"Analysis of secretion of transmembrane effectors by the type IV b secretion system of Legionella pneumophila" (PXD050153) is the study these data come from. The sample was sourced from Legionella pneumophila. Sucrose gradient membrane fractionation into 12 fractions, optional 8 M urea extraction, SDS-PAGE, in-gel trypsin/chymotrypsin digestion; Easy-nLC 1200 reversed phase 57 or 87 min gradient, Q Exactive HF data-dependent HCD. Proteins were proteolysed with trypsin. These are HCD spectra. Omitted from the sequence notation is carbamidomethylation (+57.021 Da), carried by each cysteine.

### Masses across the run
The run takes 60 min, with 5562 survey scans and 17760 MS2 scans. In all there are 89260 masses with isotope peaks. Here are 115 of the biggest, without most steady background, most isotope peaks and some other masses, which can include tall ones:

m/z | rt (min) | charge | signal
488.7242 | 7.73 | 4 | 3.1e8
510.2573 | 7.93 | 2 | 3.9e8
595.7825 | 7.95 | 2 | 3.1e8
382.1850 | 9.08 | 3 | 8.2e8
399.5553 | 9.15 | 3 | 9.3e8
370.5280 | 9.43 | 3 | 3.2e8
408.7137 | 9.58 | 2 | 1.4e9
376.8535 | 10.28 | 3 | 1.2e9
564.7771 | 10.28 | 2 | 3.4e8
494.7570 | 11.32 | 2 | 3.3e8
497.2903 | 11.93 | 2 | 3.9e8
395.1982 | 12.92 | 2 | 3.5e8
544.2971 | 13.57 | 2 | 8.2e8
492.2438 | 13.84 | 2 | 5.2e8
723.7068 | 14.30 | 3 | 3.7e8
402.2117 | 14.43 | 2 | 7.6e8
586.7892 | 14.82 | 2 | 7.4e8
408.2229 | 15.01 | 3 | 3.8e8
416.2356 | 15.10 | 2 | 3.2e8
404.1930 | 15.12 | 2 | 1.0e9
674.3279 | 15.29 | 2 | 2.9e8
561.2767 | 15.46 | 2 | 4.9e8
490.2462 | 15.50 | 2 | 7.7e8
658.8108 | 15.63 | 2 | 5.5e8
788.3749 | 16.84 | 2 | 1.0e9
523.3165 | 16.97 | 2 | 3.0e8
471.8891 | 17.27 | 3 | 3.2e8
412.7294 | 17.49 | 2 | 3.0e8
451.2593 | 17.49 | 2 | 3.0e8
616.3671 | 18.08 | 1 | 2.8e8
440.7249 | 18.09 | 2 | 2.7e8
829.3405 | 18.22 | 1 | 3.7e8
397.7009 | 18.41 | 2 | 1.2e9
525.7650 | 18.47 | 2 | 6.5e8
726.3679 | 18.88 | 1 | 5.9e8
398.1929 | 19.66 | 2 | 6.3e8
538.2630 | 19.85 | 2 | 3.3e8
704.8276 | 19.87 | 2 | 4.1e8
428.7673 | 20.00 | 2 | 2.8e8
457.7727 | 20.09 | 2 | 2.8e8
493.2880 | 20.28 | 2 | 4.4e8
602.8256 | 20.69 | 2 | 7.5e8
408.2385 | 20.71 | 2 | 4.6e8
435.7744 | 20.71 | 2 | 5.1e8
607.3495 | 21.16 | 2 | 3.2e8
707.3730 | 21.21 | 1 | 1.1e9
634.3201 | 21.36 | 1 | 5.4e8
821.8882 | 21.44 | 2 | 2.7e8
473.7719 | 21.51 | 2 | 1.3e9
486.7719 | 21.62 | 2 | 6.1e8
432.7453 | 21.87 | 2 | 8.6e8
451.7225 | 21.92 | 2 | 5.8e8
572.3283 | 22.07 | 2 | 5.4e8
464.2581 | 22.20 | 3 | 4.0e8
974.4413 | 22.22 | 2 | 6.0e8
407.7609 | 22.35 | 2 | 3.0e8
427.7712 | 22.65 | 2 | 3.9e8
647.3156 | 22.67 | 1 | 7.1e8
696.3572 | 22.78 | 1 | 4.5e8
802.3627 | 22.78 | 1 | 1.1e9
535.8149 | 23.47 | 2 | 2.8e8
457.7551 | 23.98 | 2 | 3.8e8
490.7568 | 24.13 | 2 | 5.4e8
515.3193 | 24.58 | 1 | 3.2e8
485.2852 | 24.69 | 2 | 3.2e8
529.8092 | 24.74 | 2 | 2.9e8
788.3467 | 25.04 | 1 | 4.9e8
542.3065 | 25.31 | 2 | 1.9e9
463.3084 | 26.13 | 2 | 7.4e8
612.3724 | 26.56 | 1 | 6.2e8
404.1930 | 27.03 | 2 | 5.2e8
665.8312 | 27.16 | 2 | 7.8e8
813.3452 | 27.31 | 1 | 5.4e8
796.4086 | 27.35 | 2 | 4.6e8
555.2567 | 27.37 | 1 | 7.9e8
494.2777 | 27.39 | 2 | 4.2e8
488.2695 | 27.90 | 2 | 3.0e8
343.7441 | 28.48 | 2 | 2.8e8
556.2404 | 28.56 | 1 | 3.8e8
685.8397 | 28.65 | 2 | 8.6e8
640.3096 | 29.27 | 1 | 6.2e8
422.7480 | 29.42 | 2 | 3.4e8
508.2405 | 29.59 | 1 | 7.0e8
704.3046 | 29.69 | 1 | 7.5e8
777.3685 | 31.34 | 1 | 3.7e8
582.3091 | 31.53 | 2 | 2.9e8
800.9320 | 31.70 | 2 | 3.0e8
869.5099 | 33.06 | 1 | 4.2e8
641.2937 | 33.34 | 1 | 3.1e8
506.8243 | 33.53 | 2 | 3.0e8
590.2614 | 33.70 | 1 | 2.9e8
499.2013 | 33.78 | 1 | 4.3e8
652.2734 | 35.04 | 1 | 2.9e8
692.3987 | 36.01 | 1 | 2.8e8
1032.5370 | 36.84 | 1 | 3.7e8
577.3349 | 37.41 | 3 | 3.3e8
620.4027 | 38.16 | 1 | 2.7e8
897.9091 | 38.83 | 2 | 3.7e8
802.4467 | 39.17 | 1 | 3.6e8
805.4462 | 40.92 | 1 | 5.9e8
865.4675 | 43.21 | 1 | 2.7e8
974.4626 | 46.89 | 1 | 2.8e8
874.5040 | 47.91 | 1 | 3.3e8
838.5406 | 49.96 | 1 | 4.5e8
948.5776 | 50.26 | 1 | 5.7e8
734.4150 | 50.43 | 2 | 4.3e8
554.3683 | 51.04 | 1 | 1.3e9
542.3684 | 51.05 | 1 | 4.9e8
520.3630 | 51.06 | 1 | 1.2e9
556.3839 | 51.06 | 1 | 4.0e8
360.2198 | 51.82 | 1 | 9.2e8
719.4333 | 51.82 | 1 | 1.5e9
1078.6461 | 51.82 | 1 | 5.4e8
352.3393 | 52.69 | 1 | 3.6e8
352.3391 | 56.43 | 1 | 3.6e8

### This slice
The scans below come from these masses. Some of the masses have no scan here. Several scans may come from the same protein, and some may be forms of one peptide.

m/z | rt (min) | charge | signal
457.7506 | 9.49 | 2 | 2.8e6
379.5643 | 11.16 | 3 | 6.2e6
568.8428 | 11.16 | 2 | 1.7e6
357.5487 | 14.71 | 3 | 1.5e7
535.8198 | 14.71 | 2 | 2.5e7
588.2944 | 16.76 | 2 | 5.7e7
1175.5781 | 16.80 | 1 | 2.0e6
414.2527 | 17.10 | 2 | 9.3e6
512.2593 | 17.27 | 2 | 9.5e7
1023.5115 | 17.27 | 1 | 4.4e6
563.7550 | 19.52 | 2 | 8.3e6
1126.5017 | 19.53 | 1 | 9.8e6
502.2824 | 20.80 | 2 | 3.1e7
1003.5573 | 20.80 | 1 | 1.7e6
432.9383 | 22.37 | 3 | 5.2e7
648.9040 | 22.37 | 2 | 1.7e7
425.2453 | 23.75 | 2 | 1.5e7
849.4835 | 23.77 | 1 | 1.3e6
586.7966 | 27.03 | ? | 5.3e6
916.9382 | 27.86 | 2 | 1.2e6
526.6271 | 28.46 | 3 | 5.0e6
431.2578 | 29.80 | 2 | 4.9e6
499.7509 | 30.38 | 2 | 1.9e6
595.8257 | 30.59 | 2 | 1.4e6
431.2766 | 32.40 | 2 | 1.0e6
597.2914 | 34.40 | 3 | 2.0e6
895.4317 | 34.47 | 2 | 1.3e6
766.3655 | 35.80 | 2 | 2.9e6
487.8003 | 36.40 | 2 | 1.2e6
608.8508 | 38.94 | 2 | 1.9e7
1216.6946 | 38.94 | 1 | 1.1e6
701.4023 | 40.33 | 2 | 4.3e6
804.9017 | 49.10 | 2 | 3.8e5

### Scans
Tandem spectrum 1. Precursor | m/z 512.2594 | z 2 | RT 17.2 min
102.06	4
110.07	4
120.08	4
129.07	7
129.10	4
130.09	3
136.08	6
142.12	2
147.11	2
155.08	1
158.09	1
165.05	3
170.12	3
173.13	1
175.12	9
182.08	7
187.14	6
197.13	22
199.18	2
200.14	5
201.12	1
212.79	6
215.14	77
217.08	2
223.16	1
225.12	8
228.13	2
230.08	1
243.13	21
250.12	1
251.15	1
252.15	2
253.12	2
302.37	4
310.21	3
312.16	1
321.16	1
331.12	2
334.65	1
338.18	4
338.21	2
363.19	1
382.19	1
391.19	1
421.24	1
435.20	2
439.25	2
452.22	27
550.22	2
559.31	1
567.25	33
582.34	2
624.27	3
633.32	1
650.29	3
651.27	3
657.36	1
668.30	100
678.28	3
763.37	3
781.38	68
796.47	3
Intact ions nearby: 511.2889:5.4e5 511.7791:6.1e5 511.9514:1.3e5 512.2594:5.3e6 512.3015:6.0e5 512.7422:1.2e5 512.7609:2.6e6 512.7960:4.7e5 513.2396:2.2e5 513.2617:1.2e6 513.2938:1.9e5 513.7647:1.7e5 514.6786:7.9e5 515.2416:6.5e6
Candidate: EIITDNYR
Estimated confidence: confident
Source protein: DUF3421 domain-containing protein (JBK99_11680, A0A129DEE6)
Peak annotations: y5+ = 668.30 | a2+ = 215.14 | y6+ = 781.38 | y4+ = 567.25 | y3+ = 452.22 | b2+ = 243.13 | y1+ = 175.12 | b2-H2O+ = 225.12 | immonium Y = 136.08 | a1+ = 102.06 | y2+ = 338.18 | y5-H2O+ = 650.29 | y5-NH3+ = 651.27 | y6-H2O+ = 763.37 | y3-NH3+ = 435.20 | b4-H2O+ = 439.25 | b3-H2O+ = 338.21 | internal TD = 217.08 | y4-NH3+ = 550.22 | internal TDN = 331.12 | y2-NH3+ = 321.16 | y5++ = 334.65 | y6-H2O++ = 382.19 | y6++ = 391.19 | internal DN = 230.08 | y1-NH3+ = 158.09

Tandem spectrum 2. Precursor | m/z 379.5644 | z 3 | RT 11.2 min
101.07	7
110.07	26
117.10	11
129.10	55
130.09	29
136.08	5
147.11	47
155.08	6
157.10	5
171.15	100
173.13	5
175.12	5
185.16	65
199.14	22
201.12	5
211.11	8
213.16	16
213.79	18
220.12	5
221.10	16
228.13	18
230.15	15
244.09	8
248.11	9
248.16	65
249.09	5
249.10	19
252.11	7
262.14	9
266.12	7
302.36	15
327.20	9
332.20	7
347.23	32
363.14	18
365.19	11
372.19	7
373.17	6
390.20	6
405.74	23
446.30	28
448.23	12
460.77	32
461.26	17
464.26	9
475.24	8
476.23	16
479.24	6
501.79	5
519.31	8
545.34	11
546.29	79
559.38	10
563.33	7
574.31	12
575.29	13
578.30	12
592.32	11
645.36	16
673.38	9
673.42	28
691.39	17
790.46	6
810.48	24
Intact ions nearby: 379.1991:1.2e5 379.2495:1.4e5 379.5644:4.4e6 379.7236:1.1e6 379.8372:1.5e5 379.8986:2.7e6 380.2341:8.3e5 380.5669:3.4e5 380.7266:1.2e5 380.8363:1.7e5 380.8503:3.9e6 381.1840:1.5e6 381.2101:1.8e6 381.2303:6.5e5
Candidate: VVQHNIVVTK
Estimated confidence: confident
Source protein: Efflux transporter outer membrane subunit (JBJ86_06695, A0AAN5PG54)
Peak annotations: a2+ = 171.15 | y2+ = 248.16 | internal IV-CO = 185.16 | y1-H2O+ = 129.10 | y1+ = 147.11 | y8-H2O++ = 460.77 | y3+ = 347.23 | y1-NH3+ = 130.09 | y4+ = 446.30 | y6+ = 673.42 | immonium H = 110.07 | y7+ = 810.48 | y7++ = 405.74 | b2+ = 199.14 | internal VQ = 228.13 | b6+ = 691.39 | y8-NH3++ = 461.26 | internal IV = 213.16 | y2-H2O+ = 230.15 | b5+ = 578.30 | internal VQH = 365.19 | y5+ = 559.38 | b6-H2O+ = 673.38 | b4+ = 464.26 | b3+ = 327.20 | y9++ = 519.31 | immonium Q = 101.07 | internal QH = 266.12 | internal HN = 252.11 | b7+ = 790.46 | internal VQHN = 479.24 | internal VT = 201.12 | internal VT-CO = 173.13

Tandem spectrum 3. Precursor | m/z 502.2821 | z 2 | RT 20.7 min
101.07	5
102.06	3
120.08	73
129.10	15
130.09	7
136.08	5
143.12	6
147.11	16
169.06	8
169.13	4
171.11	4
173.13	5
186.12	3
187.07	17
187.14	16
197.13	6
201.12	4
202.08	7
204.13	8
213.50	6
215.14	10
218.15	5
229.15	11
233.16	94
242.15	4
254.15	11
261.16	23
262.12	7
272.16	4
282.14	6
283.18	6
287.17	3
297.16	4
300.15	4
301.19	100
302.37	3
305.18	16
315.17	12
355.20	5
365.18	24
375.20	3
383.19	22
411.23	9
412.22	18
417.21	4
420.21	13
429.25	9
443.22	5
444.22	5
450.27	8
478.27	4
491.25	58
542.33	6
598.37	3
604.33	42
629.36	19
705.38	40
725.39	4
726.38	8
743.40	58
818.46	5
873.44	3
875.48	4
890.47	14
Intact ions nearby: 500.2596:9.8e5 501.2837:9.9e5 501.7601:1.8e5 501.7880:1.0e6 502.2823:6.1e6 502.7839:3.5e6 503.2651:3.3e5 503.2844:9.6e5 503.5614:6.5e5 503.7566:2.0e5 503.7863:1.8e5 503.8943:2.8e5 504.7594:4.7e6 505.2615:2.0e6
Candidate: LFNSIQPGK
Estimated confidence: confident
Source protein: DUF3421 domain-containing protein (JBK99_11680, A0A129DEE6)
Peak annotations: y3+ = 301.19 | a2+ = 233.16 | immonium F = 120.08 | y7+ = 743.40 | b2+ = 261.16 | y6+ = 629.36 | y4-NH3+ = 412.22 | y1+ = 147.11 | y1-H2O+ = 129.10 | y8+ = 890.47 | internal NSI = 315.17 | y4-H2O+ = 411.23 | y4+ = 429.25 | y7-NH3+ = 726.38 | y2+ = 204.13 | y1-NH3+ = 130.09 | internal NS = 202.08 | internal FN = 262.12 | y5+ = 542.33 | y3-H2O+ = 283.18 | b4-H2O+ = 444.22 | internal SI-CO = 173.13 | internal NSIQ = 443.22 | immonium Q = 101.07 | internal NSI-H2O = 297.16 | internal IQ = 242.15 | internal SI = 201.12 | y7-H2O+ = 725.39 | y8-NH3+ = 873.44 | y2-H2O+ = 186.12 | b3+ = 375.20

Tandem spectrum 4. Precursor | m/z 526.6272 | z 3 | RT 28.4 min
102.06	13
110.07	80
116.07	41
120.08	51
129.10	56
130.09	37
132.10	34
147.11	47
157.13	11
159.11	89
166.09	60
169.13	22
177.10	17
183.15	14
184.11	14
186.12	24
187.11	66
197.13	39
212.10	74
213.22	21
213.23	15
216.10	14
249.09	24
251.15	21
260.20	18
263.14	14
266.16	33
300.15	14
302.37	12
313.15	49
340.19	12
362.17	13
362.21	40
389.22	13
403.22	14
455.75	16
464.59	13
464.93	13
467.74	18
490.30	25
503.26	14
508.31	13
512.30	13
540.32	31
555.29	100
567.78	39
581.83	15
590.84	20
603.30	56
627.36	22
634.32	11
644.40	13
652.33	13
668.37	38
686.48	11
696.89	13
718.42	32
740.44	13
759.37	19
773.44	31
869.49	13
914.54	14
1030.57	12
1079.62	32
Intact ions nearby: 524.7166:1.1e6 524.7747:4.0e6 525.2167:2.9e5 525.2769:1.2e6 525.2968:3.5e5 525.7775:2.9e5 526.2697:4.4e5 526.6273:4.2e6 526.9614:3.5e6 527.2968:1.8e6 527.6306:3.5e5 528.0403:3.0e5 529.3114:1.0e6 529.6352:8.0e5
Candidate: SVRPDIHEAEALLK
Estimated confidence: confident
Source protein: Efflux transporter outer membrane subunit (JBJ86_06695, A0AAN5PG54)
Peak annotations: b5+ = 555.29 | a2+ = 159.11 | immonium H = 110.07 | b2+ = 187.11 | y1-H2O+ = 129.10 | b11++ = 603.30 | y1+ = 147.11 | b10++ = 567.78 | b6+ = 668.37 | y1-NH3+ = 130.09 | y7+ = 773.44 | y2+ = 260.20 | b8++ = 467.74 | y8++ = 455.75 | b7++ = 403.22 | b9++ = 503.26 | immonium E = 102.06 | y12+++ isotope = 464.93 | y6+ = 644.40 | y9++ = 512.30 | y12+++ = 464.59

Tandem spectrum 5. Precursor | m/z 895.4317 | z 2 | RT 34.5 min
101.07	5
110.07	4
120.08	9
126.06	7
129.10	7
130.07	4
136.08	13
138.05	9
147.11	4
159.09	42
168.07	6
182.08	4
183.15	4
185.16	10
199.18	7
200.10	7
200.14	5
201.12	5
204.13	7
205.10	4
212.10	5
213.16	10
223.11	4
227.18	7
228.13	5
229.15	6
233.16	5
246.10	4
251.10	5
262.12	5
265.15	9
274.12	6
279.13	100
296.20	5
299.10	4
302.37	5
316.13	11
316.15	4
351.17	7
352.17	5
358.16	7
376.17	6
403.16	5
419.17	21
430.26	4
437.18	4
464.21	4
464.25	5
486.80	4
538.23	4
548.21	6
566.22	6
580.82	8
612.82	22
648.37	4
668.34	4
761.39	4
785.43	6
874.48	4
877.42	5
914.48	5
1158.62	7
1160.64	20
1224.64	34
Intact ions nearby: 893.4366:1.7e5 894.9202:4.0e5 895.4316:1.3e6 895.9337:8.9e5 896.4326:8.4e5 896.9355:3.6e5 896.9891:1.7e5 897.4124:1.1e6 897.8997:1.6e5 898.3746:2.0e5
Candidate: YSWEPNVEHALLM(ox)GK
Estimated confidence: confident
Source protein: DUF3421 domain-containing protein (JBK99_11680, A0A129DEE6)
Peak annotations: immonium W = 159.09 | y11+ = 1224.64 | y11++ = 612.82 | b3-H2O+ = 419.17 | y11-CH4SO+ = 1160.64 | immonium Y = 136.08 | y11-CH4SO++ = 580.82 | y3+ = 351.17 | y1-H2O+ = 129.10 | y2+ = 204.13 | b4-H2O+ = 548.21 | y7+ = 785.43 | b4+ = 566.22 | internal SWE = 403.16 | y8+ = 914.48 | b2+ = 251.10 | y4+ = 464.25 | y1+ = 147.11 | b3+ = 437.18 | a2+ = 223.11 | immonium H = 110.07 | a4+ = 538.23 | y6+ = 648.37 | y12-H2O++ = 668.34

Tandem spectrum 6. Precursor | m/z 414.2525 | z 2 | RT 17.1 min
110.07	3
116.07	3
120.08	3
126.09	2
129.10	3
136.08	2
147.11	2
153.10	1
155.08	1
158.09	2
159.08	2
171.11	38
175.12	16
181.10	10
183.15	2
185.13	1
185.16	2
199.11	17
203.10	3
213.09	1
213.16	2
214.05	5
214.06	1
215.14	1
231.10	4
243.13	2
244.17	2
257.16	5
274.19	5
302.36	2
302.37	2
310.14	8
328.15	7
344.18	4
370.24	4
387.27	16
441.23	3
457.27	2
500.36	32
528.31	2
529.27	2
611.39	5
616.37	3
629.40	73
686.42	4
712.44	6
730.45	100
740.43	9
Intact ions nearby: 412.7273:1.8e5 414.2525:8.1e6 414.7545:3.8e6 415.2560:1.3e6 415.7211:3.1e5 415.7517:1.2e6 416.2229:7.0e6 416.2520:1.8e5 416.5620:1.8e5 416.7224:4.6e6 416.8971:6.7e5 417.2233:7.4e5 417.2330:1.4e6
Candidate: PTEIIVR
Estimated confidence: confident
Source protein: DUF3421 domain-containing protein (JBK99_11680, A0A129DEE6)
Peak annotations: y6+ = 730.45 | y5+ = 629.40 | a2+ = 171.11 | y4+ = 500.36 | b2+ = 199.11 | y3+ = 387.27 | y1+ = 175.12 | b2-H2O+ = 181.10 | b3-H2O+ = 310.14 | b3+ = 328.15 | y6-H2O+ = 712.44 | y2-NH3+ = 257.16 | y5-H2O+ = 611.39 | y2+ = 274.19 | internal TE = 231.10 | internal TEI = 344.18 | y3-NH3+ = 370.24 | internal TE-CO = 203.10 | b4+ = 441.23 | internal TEII = 457.27 | internal EI = 243.13 | internal IV = 213.16 | internal IV-CO = 185.16 | y1-NH3+ = 158.09 | internal EI-CO = 215.14 | internal TE-H2O = 213.09

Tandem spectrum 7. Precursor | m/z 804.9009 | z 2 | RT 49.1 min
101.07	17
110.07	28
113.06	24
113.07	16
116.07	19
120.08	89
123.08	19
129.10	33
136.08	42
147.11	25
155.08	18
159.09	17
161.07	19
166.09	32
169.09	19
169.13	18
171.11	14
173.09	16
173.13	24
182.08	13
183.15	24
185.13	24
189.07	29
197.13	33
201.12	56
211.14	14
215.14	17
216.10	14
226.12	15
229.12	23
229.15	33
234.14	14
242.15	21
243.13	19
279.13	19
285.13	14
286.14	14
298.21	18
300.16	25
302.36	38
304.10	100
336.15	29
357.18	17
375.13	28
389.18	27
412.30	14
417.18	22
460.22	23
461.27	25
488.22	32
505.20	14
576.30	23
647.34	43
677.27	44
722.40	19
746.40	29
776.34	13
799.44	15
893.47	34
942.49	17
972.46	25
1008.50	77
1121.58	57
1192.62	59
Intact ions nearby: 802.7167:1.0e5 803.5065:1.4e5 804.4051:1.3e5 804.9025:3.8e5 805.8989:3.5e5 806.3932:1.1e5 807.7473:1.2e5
Candidate: GMDIAIDFVADNLSK
Estimated confidence: confident
Source protein: Lipopolysaccharide assembly protein B (lapB, A0AAN5PF31)
Peak annotations: b3+ = 304.10 | immonium F = 120.08 | y9+ = 1008.50 | y11+ = 1192.62 | y10+ = 1121.58 | y6+ = 647.34 | y8+ = 893.47 | y1-H2O+ = 129.10 | b5+ = 488.22 | y7+ = 746.40 | b2+ = 189.07 | a4+ = 389.18 | y4+ = 461.27 | internal DIA = 300.16 | y1+ = 147.11 | a5+ = 460.22 | y5+ = 576.30 | b4+ = 417.18 | a2+ = 161.07 | internal IAI = 298.21 | y2+ = 234.14 | internal VAD = 286.14

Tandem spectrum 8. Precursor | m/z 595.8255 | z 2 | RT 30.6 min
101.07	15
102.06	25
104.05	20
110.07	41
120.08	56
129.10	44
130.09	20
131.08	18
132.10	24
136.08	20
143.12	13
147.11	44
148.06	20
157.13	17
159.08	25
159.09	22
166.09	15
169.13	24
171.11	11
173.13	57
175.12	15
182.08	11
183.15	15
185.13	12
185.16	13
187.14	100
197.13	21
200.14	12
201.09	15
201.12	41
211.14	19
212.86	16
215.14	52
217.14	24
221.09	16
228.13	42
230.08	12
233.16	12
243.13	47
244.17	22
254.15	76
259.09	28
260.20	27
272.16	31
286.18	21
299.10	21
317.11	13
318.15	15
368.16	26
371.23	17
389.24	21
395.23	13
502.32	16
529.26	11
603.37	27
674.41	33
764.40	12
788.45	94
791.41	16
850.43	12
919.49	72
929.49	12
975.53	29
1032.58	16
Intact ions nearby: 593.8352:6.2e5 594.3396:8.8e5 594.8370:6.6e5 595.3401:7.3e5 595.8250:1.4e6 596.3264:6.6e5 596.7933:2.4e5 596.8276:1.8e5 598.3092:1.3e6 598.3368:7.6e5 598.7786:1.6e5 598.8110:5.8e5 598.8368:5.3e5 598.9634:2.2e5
Candidate: ASLMNATIEIK
Estimated confidence: confident
Source protein: Lipopolysaccharide assembly protein B (lapB, A0AAN5PF31)
Peak annotations: y7+ = 788.45 | b3-H2O+ = 254.15 | y8+ = 919.49 | y1+ = 147.11 | y1-H2O+ = 129.10 | y6+ = 674.41 | b3+ = 272.16 | y2+ = 260.20 | y5+ = 603.37 | b2+ = 159.08 | immonium E = 102.06 | a3+ = 244.17 | internal ATI = 286.18 | y3+ = 389.24 | immonium M = 104.05 | y1-NH3+ = 130.09 | a2+ = 131.08 | y3-H2O+ = 371.23 | y9+ = 1032.58 | y4+ = 502.32

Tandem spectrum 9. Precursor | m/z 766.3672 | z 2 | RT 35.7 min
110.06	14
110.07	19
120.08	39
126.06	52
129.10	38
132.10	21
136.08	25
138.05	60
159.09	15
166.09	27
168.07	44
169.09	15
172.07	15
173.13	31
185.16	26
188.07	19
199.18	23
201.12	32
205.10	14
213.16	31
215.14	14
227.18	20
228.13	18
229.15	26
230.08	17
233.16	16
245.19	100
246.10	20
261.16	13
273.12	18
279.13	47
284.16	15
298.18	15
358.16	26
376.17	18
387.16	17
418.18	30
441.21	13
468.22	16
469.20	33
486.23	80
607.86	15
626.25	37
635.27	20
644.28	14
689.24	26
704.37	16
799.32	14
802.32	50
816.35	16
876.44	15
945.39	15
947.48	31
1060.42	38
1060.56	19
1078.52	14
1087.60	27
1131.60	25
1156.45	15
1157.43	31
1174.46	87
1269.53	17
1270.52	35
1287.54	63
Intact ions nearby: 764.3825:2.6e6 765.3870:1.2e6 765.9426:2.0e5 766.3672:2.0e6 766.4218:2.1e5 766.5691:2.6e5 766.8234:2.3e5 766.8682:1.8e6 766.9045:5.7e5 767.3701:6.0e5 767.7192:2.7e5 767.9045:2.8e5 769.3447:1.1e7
Candidate: NGTNVSNEEDNLIL
Estimated confidence: confident
Source protein: Protein HflK (hflK, Q5ZY88)
Peak annotations: y2+ = 245.19 | b11+ = 1174.46 | b5+ = 486.23 | b12+ = 1287.54 | b10+ = 1060.42 | b12-NH3+ = 1270.52 | b5-NH3+ = 469.20 | b11-NH3+ = 1157.43 | y1+ = 132.10 | y2-H2O+ = 227.18 | b3+ = 273.12 | b12-H2O+ = 1269.53 | b4+ = 387.16 | b5-H2O+ = 468.22 | b8+ = 816.35 | b11-H2O+ = 1156.45 | b9+ = 945.39 | b2+ = 172.07 | b8-NH3+ = 799.32

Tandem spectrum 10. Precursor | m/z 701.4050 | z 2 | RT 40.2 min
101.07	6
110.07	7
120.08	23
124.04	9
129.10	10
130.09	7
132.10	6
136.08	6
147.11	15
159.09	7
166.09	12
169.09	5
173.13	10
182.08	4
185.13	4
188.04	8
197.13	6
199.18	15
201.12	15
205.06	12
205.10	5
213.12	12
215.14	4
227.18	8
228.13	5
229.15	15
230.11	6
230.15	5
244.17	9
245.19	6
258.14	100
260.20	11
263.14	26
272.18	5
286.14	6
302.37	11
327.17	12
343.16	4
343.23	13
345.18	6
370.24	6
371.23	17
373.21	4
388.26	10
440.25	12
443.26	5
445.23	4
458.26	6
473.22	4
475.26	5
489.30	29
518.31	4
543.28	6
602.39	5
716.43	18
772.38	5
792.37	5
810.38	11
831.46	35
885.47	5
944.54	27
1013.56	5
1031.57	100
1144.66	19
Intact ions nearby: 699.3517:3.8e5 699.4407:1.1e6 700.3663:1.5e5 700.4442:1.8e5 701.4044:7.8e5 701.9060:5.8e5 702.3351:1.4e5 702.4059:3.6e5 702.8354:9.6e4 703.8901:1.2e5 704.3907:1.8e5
Candidate: SGLISLDNITQIK
Estimated confidence: confident
Source protein: Efflux transporter outer membrane subunit (JBJ86_06695, A0AAN5PG54)
Peak annotations: b3+ = 258.14 | y9+ = 1031.57 | y7+ = 831.46 | y4+ = 489.30 | y8+ = 944.54 | y10+ = 1144.66 | y6+ = 716.43 | b4+ = 371.23 | internal LI-CO = 199.18 | y1+ = 147.11 | internal IS = 201.12 | a4+ = 343.23 | b5-H2O+ = 440.25 | y2+ = 260.20 | internal IS-CO = 173.13 | y1-H2O+ = 129.10 | y3+ = 388.26 | internal LI = 227.18 | y1-NH3+ = 130.09 | immonium Q = 101.07 | internal TQ = 230.11 | b5+ = 458.26 | internal IT-H2O = 197.13 | y3-H2O+ = 370.24 | a3+ = 230.15 | y9-H2O+ = 1013.56 | y5+ = 602.39 | internal NI = 228.13 | internal IT = 215.14 | internal LDN = 343.16

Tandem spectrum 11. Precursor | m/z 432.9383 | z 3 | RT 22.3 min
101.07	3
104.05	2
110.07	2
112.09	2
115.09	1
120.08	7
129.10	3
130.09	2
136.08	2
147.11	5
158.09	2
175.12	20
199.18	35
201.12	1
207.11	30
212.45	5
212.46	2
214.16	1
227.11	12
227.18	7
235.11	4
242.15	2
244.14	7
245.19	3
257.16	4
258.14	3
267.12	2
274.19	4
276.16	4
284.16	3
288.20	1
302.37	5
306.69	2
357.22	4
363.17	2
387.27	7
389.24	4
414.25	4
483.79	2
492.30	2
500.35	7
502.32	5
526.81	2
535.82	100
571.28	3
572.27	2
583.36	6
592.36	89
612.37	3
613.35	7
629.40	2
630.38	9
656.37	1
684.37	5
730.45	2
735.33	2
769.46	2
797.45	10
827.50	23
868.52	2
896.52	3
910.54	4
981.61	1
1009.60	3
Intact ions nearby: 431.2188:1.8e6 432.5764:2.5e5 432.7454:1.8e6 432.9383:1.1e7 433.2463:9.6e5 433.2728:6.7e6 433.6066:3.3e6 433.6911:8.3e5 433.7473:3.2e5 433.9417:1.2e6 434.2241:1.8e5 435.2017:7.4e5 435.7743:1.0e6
Against scan 6, this peptide measures about 469.30 Da heavier. The peaks in common include that scan's y1+, y2+, y3+, y4+, y5+ and y6+. Moved by the same mass: scan 6's b3+ to 797.45 (b7+ here), b4+ to 910.54 (b8+ here).
Candidate: ILSRPTEIIVR
Estimated confidence: confident
Source protein: DUF3421 domain-containing protein (JBK99_11680, A0A129DEE6)
Peak annotations: y9++ = 535.82 | y10++ = 592.36 | a2+ = 199.18 | y7+ = 827.50 | y1+ = 175.12 | b7+ = 797.45 | y3+ = 387.27 | y4+ = 500.35 | internal SR = 244.14 | b2+ = 227.18 | y10-H2O++ = 583.36 | internal LSR = 357.22 | y2-NH3+ = 257.16 | y2+ = 274.19 | y7++ = 414.25 | b8+ = 910.54 | y5-NH3+ = 612.37 | a7+ = 769.46 | y6+ = 730.45 | y8++ = 492.30 | y5+ = 629.40 | y8-NH3++ = 483.79 | y9-H2O++ = 526.81 | y1-NH3+ = 158.09 | immonium R-NH3 = 112.09 | y5-NH3++ = 306.69 | internal LS = 201.12
Apparently also in the isolation window: SFQIIEK/2 at m/z 432.75, with y1+ = 147.11 | b2+ = 235.11 | y2+ = 276.16 | b3+ = 363.17 | y3+ = 389.24 | y4+ = 502.32 | y5+ = 630.38

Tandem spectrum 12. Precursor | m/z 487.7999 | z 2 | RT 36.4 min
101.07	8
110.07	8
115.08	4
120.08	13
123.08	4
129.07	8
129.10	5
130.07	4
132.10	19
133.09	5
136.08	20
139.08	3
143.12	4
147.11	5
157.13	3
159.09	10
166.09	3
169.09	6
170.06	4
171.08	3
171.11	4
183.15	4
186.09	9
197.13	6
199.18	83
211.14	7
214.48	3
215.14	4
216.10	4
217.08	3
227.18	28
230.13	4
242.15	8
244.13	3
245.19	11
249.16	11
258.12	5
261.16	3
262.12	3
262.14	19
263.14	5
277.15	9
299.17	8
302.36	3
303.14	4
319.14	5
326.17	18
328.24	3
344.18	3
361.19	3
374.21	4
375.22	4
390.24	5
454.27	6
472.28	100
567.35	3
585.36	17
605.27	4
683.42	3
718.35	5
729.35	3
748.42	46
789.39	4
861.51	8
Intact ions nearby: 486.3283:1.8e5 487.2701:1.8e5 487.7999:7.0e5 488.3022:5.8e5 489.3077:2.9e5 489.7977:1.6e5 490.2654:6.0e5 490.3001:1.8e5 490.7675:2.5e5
Candidate: LLYLPLDK
Estimated confidence: confident
Source protein: Protein HflK (hflK, Q5ZY88)
Peak annotations: y4+ = 472.28 | a2+ = 199.18 | y6+ = 748.42 | b2+ = 227.18 | immonium Y = 136.08 | y2+ = 262.14 | internal PLD = 326.17 | y5+ = 585.36 | internal LY-CO = 249.16 | internal LY = 277.15 | y7+ = 861.51 | internal LP = 211.14 | y4-H2O+ = 454.27 | b3+ = 390.24 | y1+ = 147.11 | y1-H2O+ = 129.10 | y3+ = 375.22 | internal LP-CO = 183.15 | internal YLP = 374.21 | y2-H2O+ = 244.13 | y5-H2O+ = 567.35

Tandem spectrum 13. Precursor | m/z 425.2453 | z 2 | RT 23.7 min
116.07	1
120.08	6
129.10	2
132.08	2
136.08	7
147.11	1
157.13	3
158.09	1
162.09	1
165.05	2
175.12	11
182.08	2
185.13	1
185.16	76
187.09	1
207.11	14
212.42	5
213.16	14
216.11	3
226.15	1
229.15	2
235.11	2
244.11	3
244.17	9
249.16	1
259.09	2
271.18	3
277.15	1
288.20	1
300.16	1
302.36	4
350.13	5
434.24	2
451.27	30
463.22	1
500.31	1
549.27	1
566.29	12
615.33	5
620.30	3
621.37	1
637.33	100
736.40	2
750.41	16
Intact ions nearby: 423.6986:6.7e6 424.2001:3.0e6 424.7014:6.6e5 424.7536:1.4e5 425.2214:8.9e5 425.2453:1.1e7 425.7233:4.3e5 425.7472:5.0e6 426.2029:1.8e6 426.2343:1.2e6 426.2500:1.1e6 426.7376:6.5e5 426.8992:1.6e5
Candidate: VIADYLR
Estimated confidence: confident
Source protein: Lipopolysaccharide assembly protein B (lapB, A0AAN5PF31)
Peak annotations: y5+ = 637.33 | a2+ = 185.16 | y3+ = 451.27 | y6+ = 750.41 | b2+ = 213.16 | y4+ = 566.29 | y1+ = 175.12 | immonium Y = 136.08 | internal ADY = 350.13 | y2-NH3+ = 271.18 | internal IA-CO = 157.13 | y5-NH3+ = 620.30 | y3-NH3+ = 434.24 | y4-NH3+ = 549.27 | internal IA = 185.13 | y1-NH3+ = 158.09 | y2+ = 288.20 | internal IADY = 463.22 | internal IAD = 300.16 | internal YL = 277.15 | internal YL-CO = 249.16

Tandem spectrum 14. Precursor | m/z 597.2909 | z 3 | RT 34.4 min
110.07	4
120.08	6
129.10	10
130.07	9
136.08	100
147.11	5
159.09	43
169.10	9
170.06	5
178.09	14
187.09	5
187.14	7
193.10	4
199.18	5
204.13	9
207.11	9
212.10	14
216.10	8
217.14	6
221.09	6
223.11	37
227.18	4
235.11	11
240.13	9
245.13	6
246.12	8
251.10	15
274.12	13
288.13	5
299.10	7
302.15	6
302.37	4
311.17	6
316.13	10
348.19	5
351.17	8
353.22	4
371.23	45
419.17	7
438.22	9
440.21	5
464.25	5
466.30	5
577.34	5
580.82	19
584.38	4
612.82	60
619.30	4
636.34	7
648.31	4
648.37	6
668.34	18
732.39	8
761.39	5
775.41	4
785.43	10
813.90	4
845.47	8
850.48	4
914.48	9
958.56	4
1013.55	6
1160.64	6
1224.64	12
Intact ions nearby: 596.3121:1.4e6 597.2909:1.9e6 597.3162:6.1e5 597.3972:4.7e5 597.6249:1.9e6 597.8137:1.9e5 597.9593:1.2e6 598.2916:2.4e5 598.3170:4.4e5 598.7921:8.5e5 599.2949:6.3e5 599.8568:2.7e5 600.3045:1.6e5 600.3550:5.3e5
The same neutral mass as scan 5, in a different charge state and at about the same time. Shared peaks include scan 5's y2+, y3+, y4+, y6+, y7+, y8+, y11+ and y11++.
Candidate: YSWEPNVEHALLM(ox)GK
Estimated confidence: confident
Source protein: DUF3421 domain-containing protein (JBK99_11680, A0A129DEE6)
Peak annotations: immonium Y = 136.08 | y11++ = 612.82 | immonium W = 159.09 | a2+ = 223.11 | y11-CH4SO++ = 580.82 | y12-H2O++ = 668.34 | b2+ = 251.10 | internal PN = 212.10 | internal SW = 274.12 | y11+ = 1224.64 | y7+ = 785.43 | y1-H2O+ = 129.10 | internal WE = 316.13 | y2+ = 204.13 | y8+ = 914.48 | internal SW-CO = 246.12 | y3+ = 351.17 | b3-H2O+ = 419.17 | y6+ = 648.37 | internal PNV = 311.17 | y9+ = 1013.55 | y11-CH4SO+ = 1160.64 | internal WE-CO = 288.13 | internal LL-CO = 199.18 | y4+ = 464.25 | y5+ = 577.34 | y1+ = 147.11 | internal EPNV = 440.21 | immonium H = 110.07 | y8-CH4SO+ = 850.48 | internal LL = 227.18 | y14++ = 813.90 | y6-CH4SO+ = 584.38 | internal PNVEHA = 648.31

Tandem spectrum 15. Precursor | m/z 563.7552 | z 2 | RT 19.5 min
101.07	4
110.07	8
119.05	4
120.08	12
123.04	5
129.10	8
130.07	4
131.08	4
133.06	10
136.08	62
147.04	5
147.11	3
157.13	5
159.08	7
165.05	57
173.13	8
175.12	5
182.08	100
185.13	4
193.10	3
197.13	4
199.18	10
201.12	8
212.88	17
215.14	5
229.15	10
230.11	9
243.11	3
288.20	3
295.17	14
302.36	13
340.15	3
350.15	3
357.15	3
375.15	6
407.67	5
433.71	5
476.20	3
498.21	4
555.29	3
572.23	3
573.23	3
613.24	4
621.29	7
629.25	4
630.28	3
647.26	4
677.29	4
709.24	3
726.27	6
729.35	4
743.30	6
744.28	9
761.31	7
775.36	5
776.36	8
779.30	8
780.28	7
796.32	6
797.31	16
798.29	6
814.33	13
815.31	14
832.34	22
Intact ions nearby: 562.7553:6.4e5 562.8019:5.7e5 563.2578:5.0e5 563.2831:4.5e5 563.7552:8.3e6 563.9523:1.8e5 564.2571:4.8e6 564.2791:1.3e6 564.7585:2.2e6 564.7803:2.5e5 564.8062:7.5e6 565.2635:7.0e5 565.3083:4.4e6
Candidate: TGTDTNGNALY
Estimated confidence: confident
Source protein: DUF3421 domain-containing protein (JBK99_11680, A0A129DEE6)
Peak annotations: y1+ = 182.08 | immonium Y = 136.08 | b9+ = 832.34 | y2+ = 295.17 | b9-NH3+ = 815.31 | b9-H2O+ = 814.33 | b8-NH3+ = 744.28 | b8+ = 761.31 | b2+ = 159.08 | b4+ = 375.15 | b8-H2O+ = 743.30 | internal AL-CO = 157.13 | b7-H2O+ = 629.25 | b7+ = 647.26 | a2+ = 131.08 | internal AL = 185.13 | internal GNA = 243.11 | b6-H2O+ = 572.23 | b5+ = 476.20 | internal NGNA = 357.15

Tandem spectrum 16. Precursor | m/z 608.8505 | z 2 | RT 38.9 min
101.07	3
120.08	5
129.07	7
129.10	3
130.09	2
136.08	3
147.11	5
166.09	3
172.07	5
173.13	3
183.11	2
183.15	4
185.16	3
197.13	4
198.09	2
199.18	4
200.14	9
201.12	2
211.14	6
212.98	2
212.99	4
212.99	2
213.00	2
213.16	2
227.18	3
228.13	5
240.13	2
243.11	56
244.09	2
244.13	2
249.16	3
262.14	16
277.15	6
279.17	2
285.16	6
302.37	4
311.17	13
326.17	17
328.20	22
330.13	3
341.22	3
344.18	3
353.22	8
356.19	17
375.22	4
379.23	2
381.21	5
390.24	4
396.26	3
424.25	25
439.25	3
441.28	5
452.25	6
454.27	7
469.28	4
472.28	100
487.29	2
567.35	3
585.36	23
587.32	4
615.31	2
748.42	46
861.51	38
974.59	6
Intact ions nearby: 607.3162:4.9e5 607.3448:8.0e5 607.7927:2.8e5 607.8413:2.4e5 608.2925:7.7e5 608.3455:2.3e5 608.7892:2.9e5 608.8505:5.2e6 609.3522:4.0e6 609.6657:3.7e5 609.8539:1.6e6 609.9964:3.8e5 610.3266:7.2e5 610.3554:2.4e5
Relative to scan 12, the neutral mass is about 242.10 Da heavier. The peaks in common include scan 12's y1+, y2+, y3+, y4+, y5+, y6+ and y7+. Shifted by that mass: that scan's b2+ to 469.28 (b5+ here).
Candidate: AGNLLYLPLDK
Estimated confidence: confident
Source protein: Protein HflK (hflK, Q5ZY88)
Peak annotations: y4+ = 472.28 | b3+ = 243.11 | y6+ = 748.42 | y7+ = 861.51 | y5+ = 585.36 | a4+ = 328.20 | b4+ = 356.19 | internal PLD = 326.17 | y2+ = 262.14 | internal NL-CO = 200.14 | y4-H2O+ = 454.27 | b2+ = 129.07 | y8+ = 974.59 | internal LP = 211.14 | internal GNL = 285.16 | b5-NH3+ = 452.25 | internal LY = 277.15 | internal GN = 172.07 | internal NL = 228.13 | y1+ = 147.11 | a5+ = 441.28 | internal LP-CO = 183.15 | b5+ = 469.28 | y3+ = 375.22 | internal LLY = 390.24 | internal LL-CO = 199.18 | internal LPLD = 439.25 | immonium Y = 136.08 | y5-H2O+ = 567.35 | internal LY-CO = 249.16 | a2+ = 101.07 | internal LL = 227.18 | y1-H2O+ = 129.10 | internal NLL = 341.22 | y1-NH3+ = 130.09 | y2-H2O+ = 244.13 | b6-NH3+ = 615.31 | internal LYLP = 487.29

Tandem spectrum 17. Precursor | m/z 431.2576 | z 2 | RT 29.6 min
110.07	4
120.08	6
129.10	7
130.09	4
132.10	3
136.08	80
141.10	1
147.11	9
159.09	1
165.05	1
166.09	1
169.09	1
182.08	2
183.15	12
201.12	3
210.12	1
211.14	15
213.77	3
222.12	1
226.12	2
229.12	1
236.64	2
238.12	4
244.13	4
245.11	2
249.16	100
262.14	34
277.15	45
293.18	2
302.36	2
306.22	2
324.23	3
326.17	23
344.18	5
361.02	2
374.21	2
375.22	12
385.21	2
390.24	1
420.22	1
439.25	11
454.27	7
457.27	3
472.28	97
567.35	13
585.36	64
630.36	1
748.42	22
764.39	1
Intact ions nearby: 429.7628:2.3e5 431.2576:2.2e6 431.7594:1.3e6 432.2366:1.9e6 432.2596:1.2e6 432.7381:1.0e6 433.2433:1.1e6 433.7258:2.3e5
Compared with scan 12, this peptide measures about 113.08 Da lighter. Recurring here: that scan's y1+, y2+, y3+, y4+, y5+ and y6+. Shifted by that mass: that scan's b3+ to 277.15 (b2+ here).
Candidate: LYLPLDK
Estimated confidence: confident
Source protein: Protein HflK (hflK, Q5ZY88)
Peak annotations: a2+ = 249.16 | y4+ = 472.28 | immonium Y = 136.08 | y5+ = 585.36 | b2+ = 277.15 | y2+ = 262.14 | internal PLD = 326.17 | y6+ = 748.42 | internal LP = 211.14 | y5-H2O+ = 567.35 | internal LP-CO = 183.15 | y3+ = 375.22 | internal LPLD = 439.25 | y1+ = 147.11 | y1-H2O+ = 129.10 | y4-H2O+ = 454.27 | y1-NH3+ = 130.09 | y2-H2O+ = 244.13 | internal LPL = 324.23 | internal LD-CO = 201.12 | internal YLP = 374.21 | y2-NH3+ = 245.11 | y5++ = 293.18 | y4++ = 236.64 | internal LD = 229.12 | b3+ = 390.24

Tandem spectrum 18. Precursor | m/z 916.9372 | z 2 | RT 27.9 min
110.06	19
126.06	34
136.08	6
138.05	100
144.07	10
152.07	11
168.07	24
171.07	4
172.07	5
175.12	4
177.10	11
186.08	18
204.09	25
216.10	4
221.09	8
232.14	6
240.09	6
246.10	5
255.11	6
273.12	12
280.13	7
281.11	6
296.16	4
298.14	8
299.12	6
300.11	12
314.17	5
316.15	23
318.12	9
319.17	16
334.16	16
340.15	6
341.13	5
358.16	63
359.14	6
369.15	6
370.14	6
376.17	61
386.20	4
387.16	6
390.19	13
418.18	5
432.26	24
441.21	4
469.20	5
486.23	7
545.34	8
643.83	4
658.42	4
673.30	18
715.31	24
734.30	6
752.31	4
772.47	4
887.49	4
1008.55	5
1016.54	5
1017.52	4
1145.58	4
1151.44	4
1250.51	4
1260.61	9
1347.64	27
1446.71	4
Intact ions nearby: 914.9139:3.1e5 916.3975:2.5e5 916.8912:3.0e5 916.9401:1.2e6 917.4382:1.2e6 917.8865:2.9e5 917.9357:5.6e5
Against scan 9, the neutral mass is about 301.14 Da heavier. Recurring here: that scan's b2+, b3+, b4+ and b5+.
Candidate: NGTNVSN(deam)EEDNLILSGR
Estimated confidence: confident
Source protein: Protein HflK (hflK, Q5ZY88)
Peak annotations: y12+ = 1347.64 | y4+ = 432.26 | y3+ = 319.17 | b3+ = 273.12 | y11+ = 1260.61 | y5+ = 545.34 | b5+ = 486.23 | y2+ = 232.14 | b4-H2O+ = 369.15 | b3-H2O+ = 255.11 | b4-NH3+ = 370.14 | b4+ = 387.16 | b5-NH3+ = 469.20 | y9+ = 1016.54 | b2+ = 172.07 | y10+ = 1145.58 | y7+ = 772.47 | y8+ = 887.49 | y13+ = 1446.71 | y6+ = 658.42 | y1+ = 175.12

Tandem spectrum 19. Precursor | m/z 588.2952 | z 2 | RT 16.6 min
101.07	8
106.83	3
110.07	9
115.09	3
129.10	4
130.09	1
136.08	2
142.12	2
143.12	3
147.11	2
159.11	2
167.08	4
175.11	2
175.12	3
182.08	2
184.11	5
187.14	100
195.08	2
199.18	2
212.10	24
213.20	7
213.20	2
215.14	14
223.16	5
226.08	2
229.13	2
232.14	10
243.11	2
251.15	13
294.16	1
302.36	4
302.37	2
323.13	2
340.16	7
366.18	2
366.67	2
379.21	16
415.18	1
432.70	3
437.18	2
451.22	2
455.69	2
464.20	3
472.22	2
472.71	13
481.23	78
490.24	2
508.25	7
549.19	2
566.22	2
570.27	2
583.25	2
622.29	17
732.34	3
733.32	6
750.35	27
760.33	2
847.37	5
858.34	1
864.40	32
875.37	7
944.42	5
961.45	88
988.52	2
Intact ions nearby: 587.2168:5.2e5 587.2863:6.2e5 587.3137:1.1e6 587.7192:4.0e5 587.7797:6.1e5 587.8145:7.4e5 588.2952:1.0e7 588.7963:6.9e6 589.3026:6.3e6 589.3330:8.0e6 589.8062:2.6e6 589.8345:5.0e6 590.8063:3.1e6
Candidate: TIPNQNEFGR
Estimated confidence: confident
Source protein: DUF3421 domain-containing protein (JBK99_11680, A0A129DEE6)
Peak annotations: a2+ = 187.14 | y8+ = 961.45 | y8++ = 481.23 | y7+ = 864.40 | y6+ = 750.35 | internal PN = 212.10 | y5+ = 622.29 | y3+ = 379.21 | b2+ = 215.14 | y8-NH3++ = 472.71 | y2+ = 232.14 | immonium Q = 101.07 | y4+ = 508.25 | internal PNQ = 340.16 | y6-NH3+ = 733.32 | internal PN-CO = 184.11 | y7-NH3+ = 847.37 | y8-NH3+ = 944.42 | y7++ = 432.70 | y1+ = 175.12 | y6-H2O+ = 732.34 | internal NQ = 243.11 | internal PNQNE = 583.25 | y4-H2O+ = 490.24 | y8-H2O++ = 472.22 | y6-H2O++ = 366.67

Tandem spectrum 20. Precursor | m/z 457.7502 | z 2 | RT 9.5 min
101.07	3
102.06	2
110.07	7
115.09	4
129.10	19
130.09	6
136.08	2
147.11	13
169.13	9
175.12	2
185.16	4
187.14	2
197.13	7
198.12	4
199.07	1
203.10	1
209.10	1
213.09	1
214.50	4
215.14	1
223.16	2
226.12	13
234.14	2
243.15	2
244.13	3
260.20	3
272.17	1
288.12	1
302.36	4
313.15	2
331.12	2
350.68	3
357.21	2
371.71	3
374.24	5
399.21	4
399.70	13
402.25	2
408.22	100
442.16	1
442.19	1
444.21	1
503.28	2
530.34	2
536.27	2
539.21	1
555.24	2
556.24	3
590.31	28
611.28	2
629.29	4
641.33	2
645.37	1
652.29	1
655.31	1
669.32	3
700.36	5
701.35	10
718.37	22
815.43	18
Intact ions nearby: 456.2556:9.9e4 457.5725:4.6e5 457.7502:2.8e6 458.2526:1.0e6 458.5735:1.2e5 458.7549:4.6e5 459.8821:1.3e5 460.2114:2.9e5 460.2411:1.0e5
Candidate: VPQSENLK
Estimated confidence: confident
Source protein: Protein HflK (hflK, Q5ZY88)
Peak annotations: y7++ = 408.22 | y5+ = 590.31 | y6+ = 718.37 | y1-H2O+ = 129.10 | y7+ = 815.43 | internal PQ = 226.12 | y1+ = 147.11 | y7-NH3++ = 399.70 | y6-NH3+ = 701.35 | a2+ = 169.13 | b2+ = 197.13 | y1-NH3+ = 130.09 | y6-H2O+ = 700.36 | y3+ = 374.24 | internal PQ-CO = 198.12 | y7-H2O++ = 399.21 | internal PQSENL = 669.32 | immonium Q = 101.07 | y6-H2O++ = 350.68 | internal PQSEN = 556.24 | y2+ = 260.20 | y4+ = 503.28 | immonium E = 102.06 | internal SEN = 331.12 | internal PQS = 313.15 | y3-NH3+ = 357.21 | internal PQSE = 442.19 | internal SENL = 444.21 | b6+ = 655.31

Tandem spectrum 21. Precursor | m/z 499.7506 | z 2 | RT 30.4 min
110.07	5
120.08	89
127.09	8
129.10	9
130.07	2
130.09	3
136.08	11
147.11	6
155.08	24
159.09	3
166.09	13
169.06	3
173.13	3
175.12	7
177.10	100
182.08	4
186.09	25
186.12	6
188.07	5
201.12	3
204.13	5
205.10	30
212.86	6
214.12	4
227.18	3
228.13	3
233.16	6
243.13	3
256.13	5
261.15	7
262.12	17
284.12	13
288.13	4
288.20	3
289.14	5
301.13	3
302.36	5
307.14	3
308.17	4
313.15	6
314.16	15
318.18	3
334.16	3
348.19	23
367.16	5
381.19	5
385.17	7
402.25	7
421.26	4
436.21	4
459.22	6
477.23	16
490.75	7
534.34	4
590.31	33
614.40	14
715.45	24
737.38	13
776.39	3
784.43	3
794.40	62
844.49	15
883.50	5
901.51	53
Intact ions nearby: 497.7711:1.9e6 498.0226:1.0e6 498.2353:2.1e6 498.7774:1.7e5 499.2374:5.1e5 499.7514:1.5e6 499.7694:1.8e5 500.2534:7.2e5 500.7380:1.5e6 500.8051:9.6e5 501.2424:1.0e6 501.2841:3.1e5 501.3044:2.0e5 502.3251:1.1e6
Candidate: GFGFLESGGK
Estimated confidence: confident
Source protein: Cold-shock protein (cspC_3, A0A0C9NRS6)
Peak annotations: a2+ = 177.10 | immonium F = 120.08 | y8+ = 794.40 | y6+ = 590.31 | b2+ = 205.10 | y4+ = 348.19 | b3+ = 262.12 | y5+ = 477.23 | y7+ = 737.38 | y1-H2O+ = 129.10 | precursor-H2O++ = 490.75 | y3+ = 261.15 | y2-H2O+ = 186.12 | y1+ = 147.11 | y5-H2O+ = 459.22 | y2+ = 204.13 | internal GFL = 318.18 | y1-NH3+ = 130.09 | internal LE = 243.13 | y8-H2O+ = 776.39

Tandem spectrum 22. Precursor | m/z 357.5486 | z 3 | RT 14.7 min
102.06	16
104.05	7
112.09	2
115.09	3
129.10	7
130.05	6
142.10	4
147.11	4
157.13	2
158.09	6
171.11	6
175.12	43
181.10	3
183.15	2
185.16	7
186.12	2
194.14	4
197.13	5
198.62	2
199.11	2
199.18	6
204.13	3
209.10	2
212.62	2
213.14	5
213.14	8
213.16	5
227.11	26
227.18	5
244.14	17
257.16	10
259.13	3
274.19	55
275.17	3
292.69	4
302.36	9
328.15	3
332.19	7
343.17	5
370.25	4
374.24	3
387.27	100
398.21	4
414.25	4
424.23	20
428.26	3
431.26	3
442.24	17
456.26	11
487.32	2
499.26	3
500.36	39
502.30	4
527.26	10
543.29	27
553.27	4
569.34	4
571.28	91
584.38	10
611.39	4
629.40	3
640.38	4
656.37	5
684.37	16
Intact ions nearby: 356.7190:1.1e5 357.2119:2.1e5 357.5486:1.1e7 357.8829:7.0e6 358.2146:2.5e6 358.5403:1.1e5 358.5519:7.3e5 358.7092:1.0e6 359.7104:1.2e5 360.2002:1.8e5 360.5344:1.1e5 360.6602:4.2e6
Against scan 11, this peptide measures about 226.17 Da lighter. The peaks in common include that scan's y1+, y2+, y3+, y4+ and y5+. Shifted by that mass: that scan's b7+ to 571.28 (b5+ here), b8+ to 684.37 (b6+ here).
Candidate: SRPTEIIVR
Estimated confidence: confident
Source protein: DUF3421 domain-containing protein (JBK99_11680, A0A129DEE6)
Peak annotations: y3+ = 387.27 | b5+ = 571.28 | y2+ = 274.19 | y1+ = 175.12 | y4+ = 500.36 | a5+ = 543.29 | b2-NH3+ = 227.11 | b4-H2O+ = 424.23 | b4+ = 442.24 | b2+ = 244.14 | immonium E = 102.06 | b6+ = 684.37 | y2-NH3+ = 257.16 | internal IV-CO = 185.16 | internal II-CO = 199.18 | y1-NH3+ = 158.09 | internal PT-CO = 171.11 | internal IV = 213.16 | a6+ = 656.37 | internal II = 227.18 | b5-H2O+ = 553.27 | a4+ = 414.25 | y5-H2O+ = 611.39 | y3-NH3+ = 370.25 | y3++ = 194.14 | y5+ = 629.40 | internal PT-H2O = 181.10 | internal PTE = 328.15 | b4-H2O++ = 212.62 | internal PT = 199.11 | immonium R-NH3 = 112.09

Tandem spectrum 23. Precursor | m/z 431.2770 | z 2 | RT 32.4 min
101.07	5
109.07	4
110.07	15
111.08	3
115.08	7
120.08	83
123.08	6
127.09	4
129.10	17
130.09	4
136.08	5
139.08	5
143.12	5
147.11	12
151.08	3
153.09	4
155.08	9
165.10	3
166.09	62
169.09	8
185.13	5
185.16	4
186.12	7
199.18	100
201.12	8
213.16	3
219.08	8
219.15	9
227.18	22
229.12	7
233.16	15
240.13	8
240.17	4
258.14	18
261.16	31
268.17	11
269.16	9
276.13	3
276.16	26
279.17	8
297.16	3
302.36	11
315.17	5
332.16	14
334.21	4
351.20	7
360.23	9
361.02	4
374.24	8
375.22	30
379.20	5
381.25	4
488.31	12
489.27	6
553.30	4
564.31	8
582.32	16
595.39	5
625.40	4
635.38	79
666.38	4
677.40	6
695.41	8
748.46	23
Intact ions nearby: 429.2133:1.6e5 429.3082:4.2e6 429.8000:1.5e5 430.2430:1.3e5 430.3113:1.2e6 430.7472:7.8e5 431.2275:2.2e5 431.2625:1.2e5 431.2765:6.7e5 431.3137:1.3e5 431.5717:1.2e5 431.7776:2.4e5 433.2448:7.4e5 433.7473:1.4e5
Candidate: IIFLVEK
Estimated confidence: confident
Source protein: P-type Zn(2+) transporter (cadA1, Q8RNN5)
Peak annotations: a2+ = 199.18 | immonium F = 120.08 | y5+ = 635.38 | internal IF = 261.16 | y3+ = 375.22 | y2+ = 276.16 | y6+ = 748.46 | b2+ = 227.18 | y2-H2O+ = 258.14 | y1-H2O+ = 129.10 | internal IF-CO = 233.16 | y4+ = 488.31 | y1+ = 147.11 | internal FLV = 360.23 | b3+ = 374.24 | internal VE-CO = 201.12 | internal VE = 229.12 | internal FLVE = 489.27 | internal LV-CO = 185.16 | y1-NH3+ = 130.09 | internal LV = 213.16

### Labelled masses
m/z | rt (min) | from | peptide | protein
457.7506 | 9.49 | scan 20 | VPQSENLK | hflK
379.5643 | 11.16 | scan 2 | VVQHNIVVTK | Efflux transporter outer membrane subunit (A0AAN5PG54)
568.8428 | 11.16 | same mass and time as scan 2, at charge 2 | VVQHNIVVTK | Efflux transporter outer membrane subunit (A0AAN5PG54)
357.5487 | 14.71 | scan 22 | SRPTEIIVR | DUF3421 domain-containing protein (A0A129DEE6)
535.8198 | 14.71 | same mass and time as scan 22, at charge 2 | SRPTEIIVR | DUF3421 domain-containing protein (A0A129DEE6)
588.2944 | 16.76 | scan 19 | TIPNQNEFGR | DUF3421 domain-containing protein (A0A129DEE6)
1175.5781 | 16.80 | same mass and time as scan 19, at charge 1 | TIPNQNEFGR | DUF3421 domain-containing protein (A0A129DEE6)
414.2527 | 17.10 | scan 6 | PTEIIVR | DUF3421 domain-containing protein (A0A129DEE6)
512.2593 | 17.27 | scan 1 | EIITDNYR | DUF3421 domain-containing protein (A0A129DEE6)
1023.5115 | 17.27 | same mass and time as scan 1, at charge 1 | EIITDNYR | DUF3421 domain-containing protein (A0A129DEE6)
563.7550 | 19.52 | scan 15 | TGTDTNGNALY | DUF3421 domain-containing protein (A0A129DEE6)
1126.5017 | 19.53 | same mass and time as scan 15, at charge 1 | TGTDTNGNALY | DUF3421 domain-containing protein (A0A129DEE6)
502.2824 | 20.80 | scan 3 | LFNSIQPGK | DUF3421 domain-containing protein (A0A129DEE6)
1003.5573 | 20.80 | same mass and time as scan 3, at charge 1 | LFNSIQPGK | DUF3421 domain-containing protein (A0A129DEE6)
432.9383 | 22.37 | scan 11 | ILSRPTEIIVR | DUF3421 domain-containing protein (A0A129DEE6)
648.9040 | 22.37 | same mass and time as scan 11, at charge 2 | ILSRPTEIIVR | DUF3421 domain-containing protein (A0A129DEE6)
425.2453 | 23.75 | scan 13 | VIADYLR | lapB
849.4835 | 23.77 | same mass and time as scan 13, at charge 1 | VIADYLR | lapB
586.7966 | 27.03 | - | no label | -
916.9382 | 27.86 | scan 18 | NGTNVSN(deam)EEDNLILSGR | hflK
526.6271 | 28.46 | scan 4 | SVRPDIHEAEALLK | Efflux transporter outer membrane subunit (A0AAN5PG54)
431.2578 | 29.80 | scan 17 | LYLPLDK | hflK
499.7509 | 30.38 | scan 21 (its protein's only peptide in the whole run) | GFGFLESGGK | Cold-shock protein (A0A0C9NRS6) (rests on one peptide)
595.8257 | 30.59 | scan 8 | ASLMNATIEIK | lapB
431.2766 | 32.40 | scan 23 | IIFLVEK | cadA1
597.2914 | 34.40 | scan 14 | YSWEPNVEHALLM(ox)GK | DUF3421 domain-containing protein (A0A129DEE6)
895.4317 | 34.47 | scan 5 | YSWEPNVEHALLM(ox)GK | DUF3421 domain-containing protein (A0A129DEE6)
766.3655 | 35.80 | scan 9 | NGTNVSNEEDNLIL | hflK
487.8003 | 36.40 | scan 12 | LLYLPLDK | hflK
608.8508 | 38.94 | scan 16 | AGNLLYLPLDK | hflK
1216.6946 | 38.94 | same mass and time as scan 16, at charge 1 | AGNLLYLPLDK | hflK
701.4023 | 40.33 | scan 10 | SGLISLDNITQIK | Efflux transporter outer membrane subunit (A0AAN5PG54)
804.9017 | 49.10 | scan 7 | GMDIAIDFVADNLSK | lapB

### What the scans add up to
- Scans 1, 3, 5, 6, 11, 14, 15, 19 and 22: 8 peptides of DUF3421 domain-containing protein (JBK99_11680, A0A129DEE6). These scans cover residues 37-47, 53-61, 84-108 and 146-164 of its 181 residues.
- Scans 2, 4 and 10: 3 peptides of Efflux transporter outer membrane subunit (JBJ86_06695, A0AAN5PG54). These scans cover residues 201-213, 225-234 and 273-286 of its 448 residues.
- Scans 7, 8 and 13: 3 peptides of Lipopolysaccharide assembly protein B (lapB, A0AAN5PF31). These scans cover residues 217-227, 288-294 and 298-312 of its 389 residues.
- Scans 9, 12, 16, 17, 18 and 20: 6 peptides of Protein HflK (hflK, Q5ZY88). These scans cover residues 324-334, 341-348 and 352-368 of its 380 residues.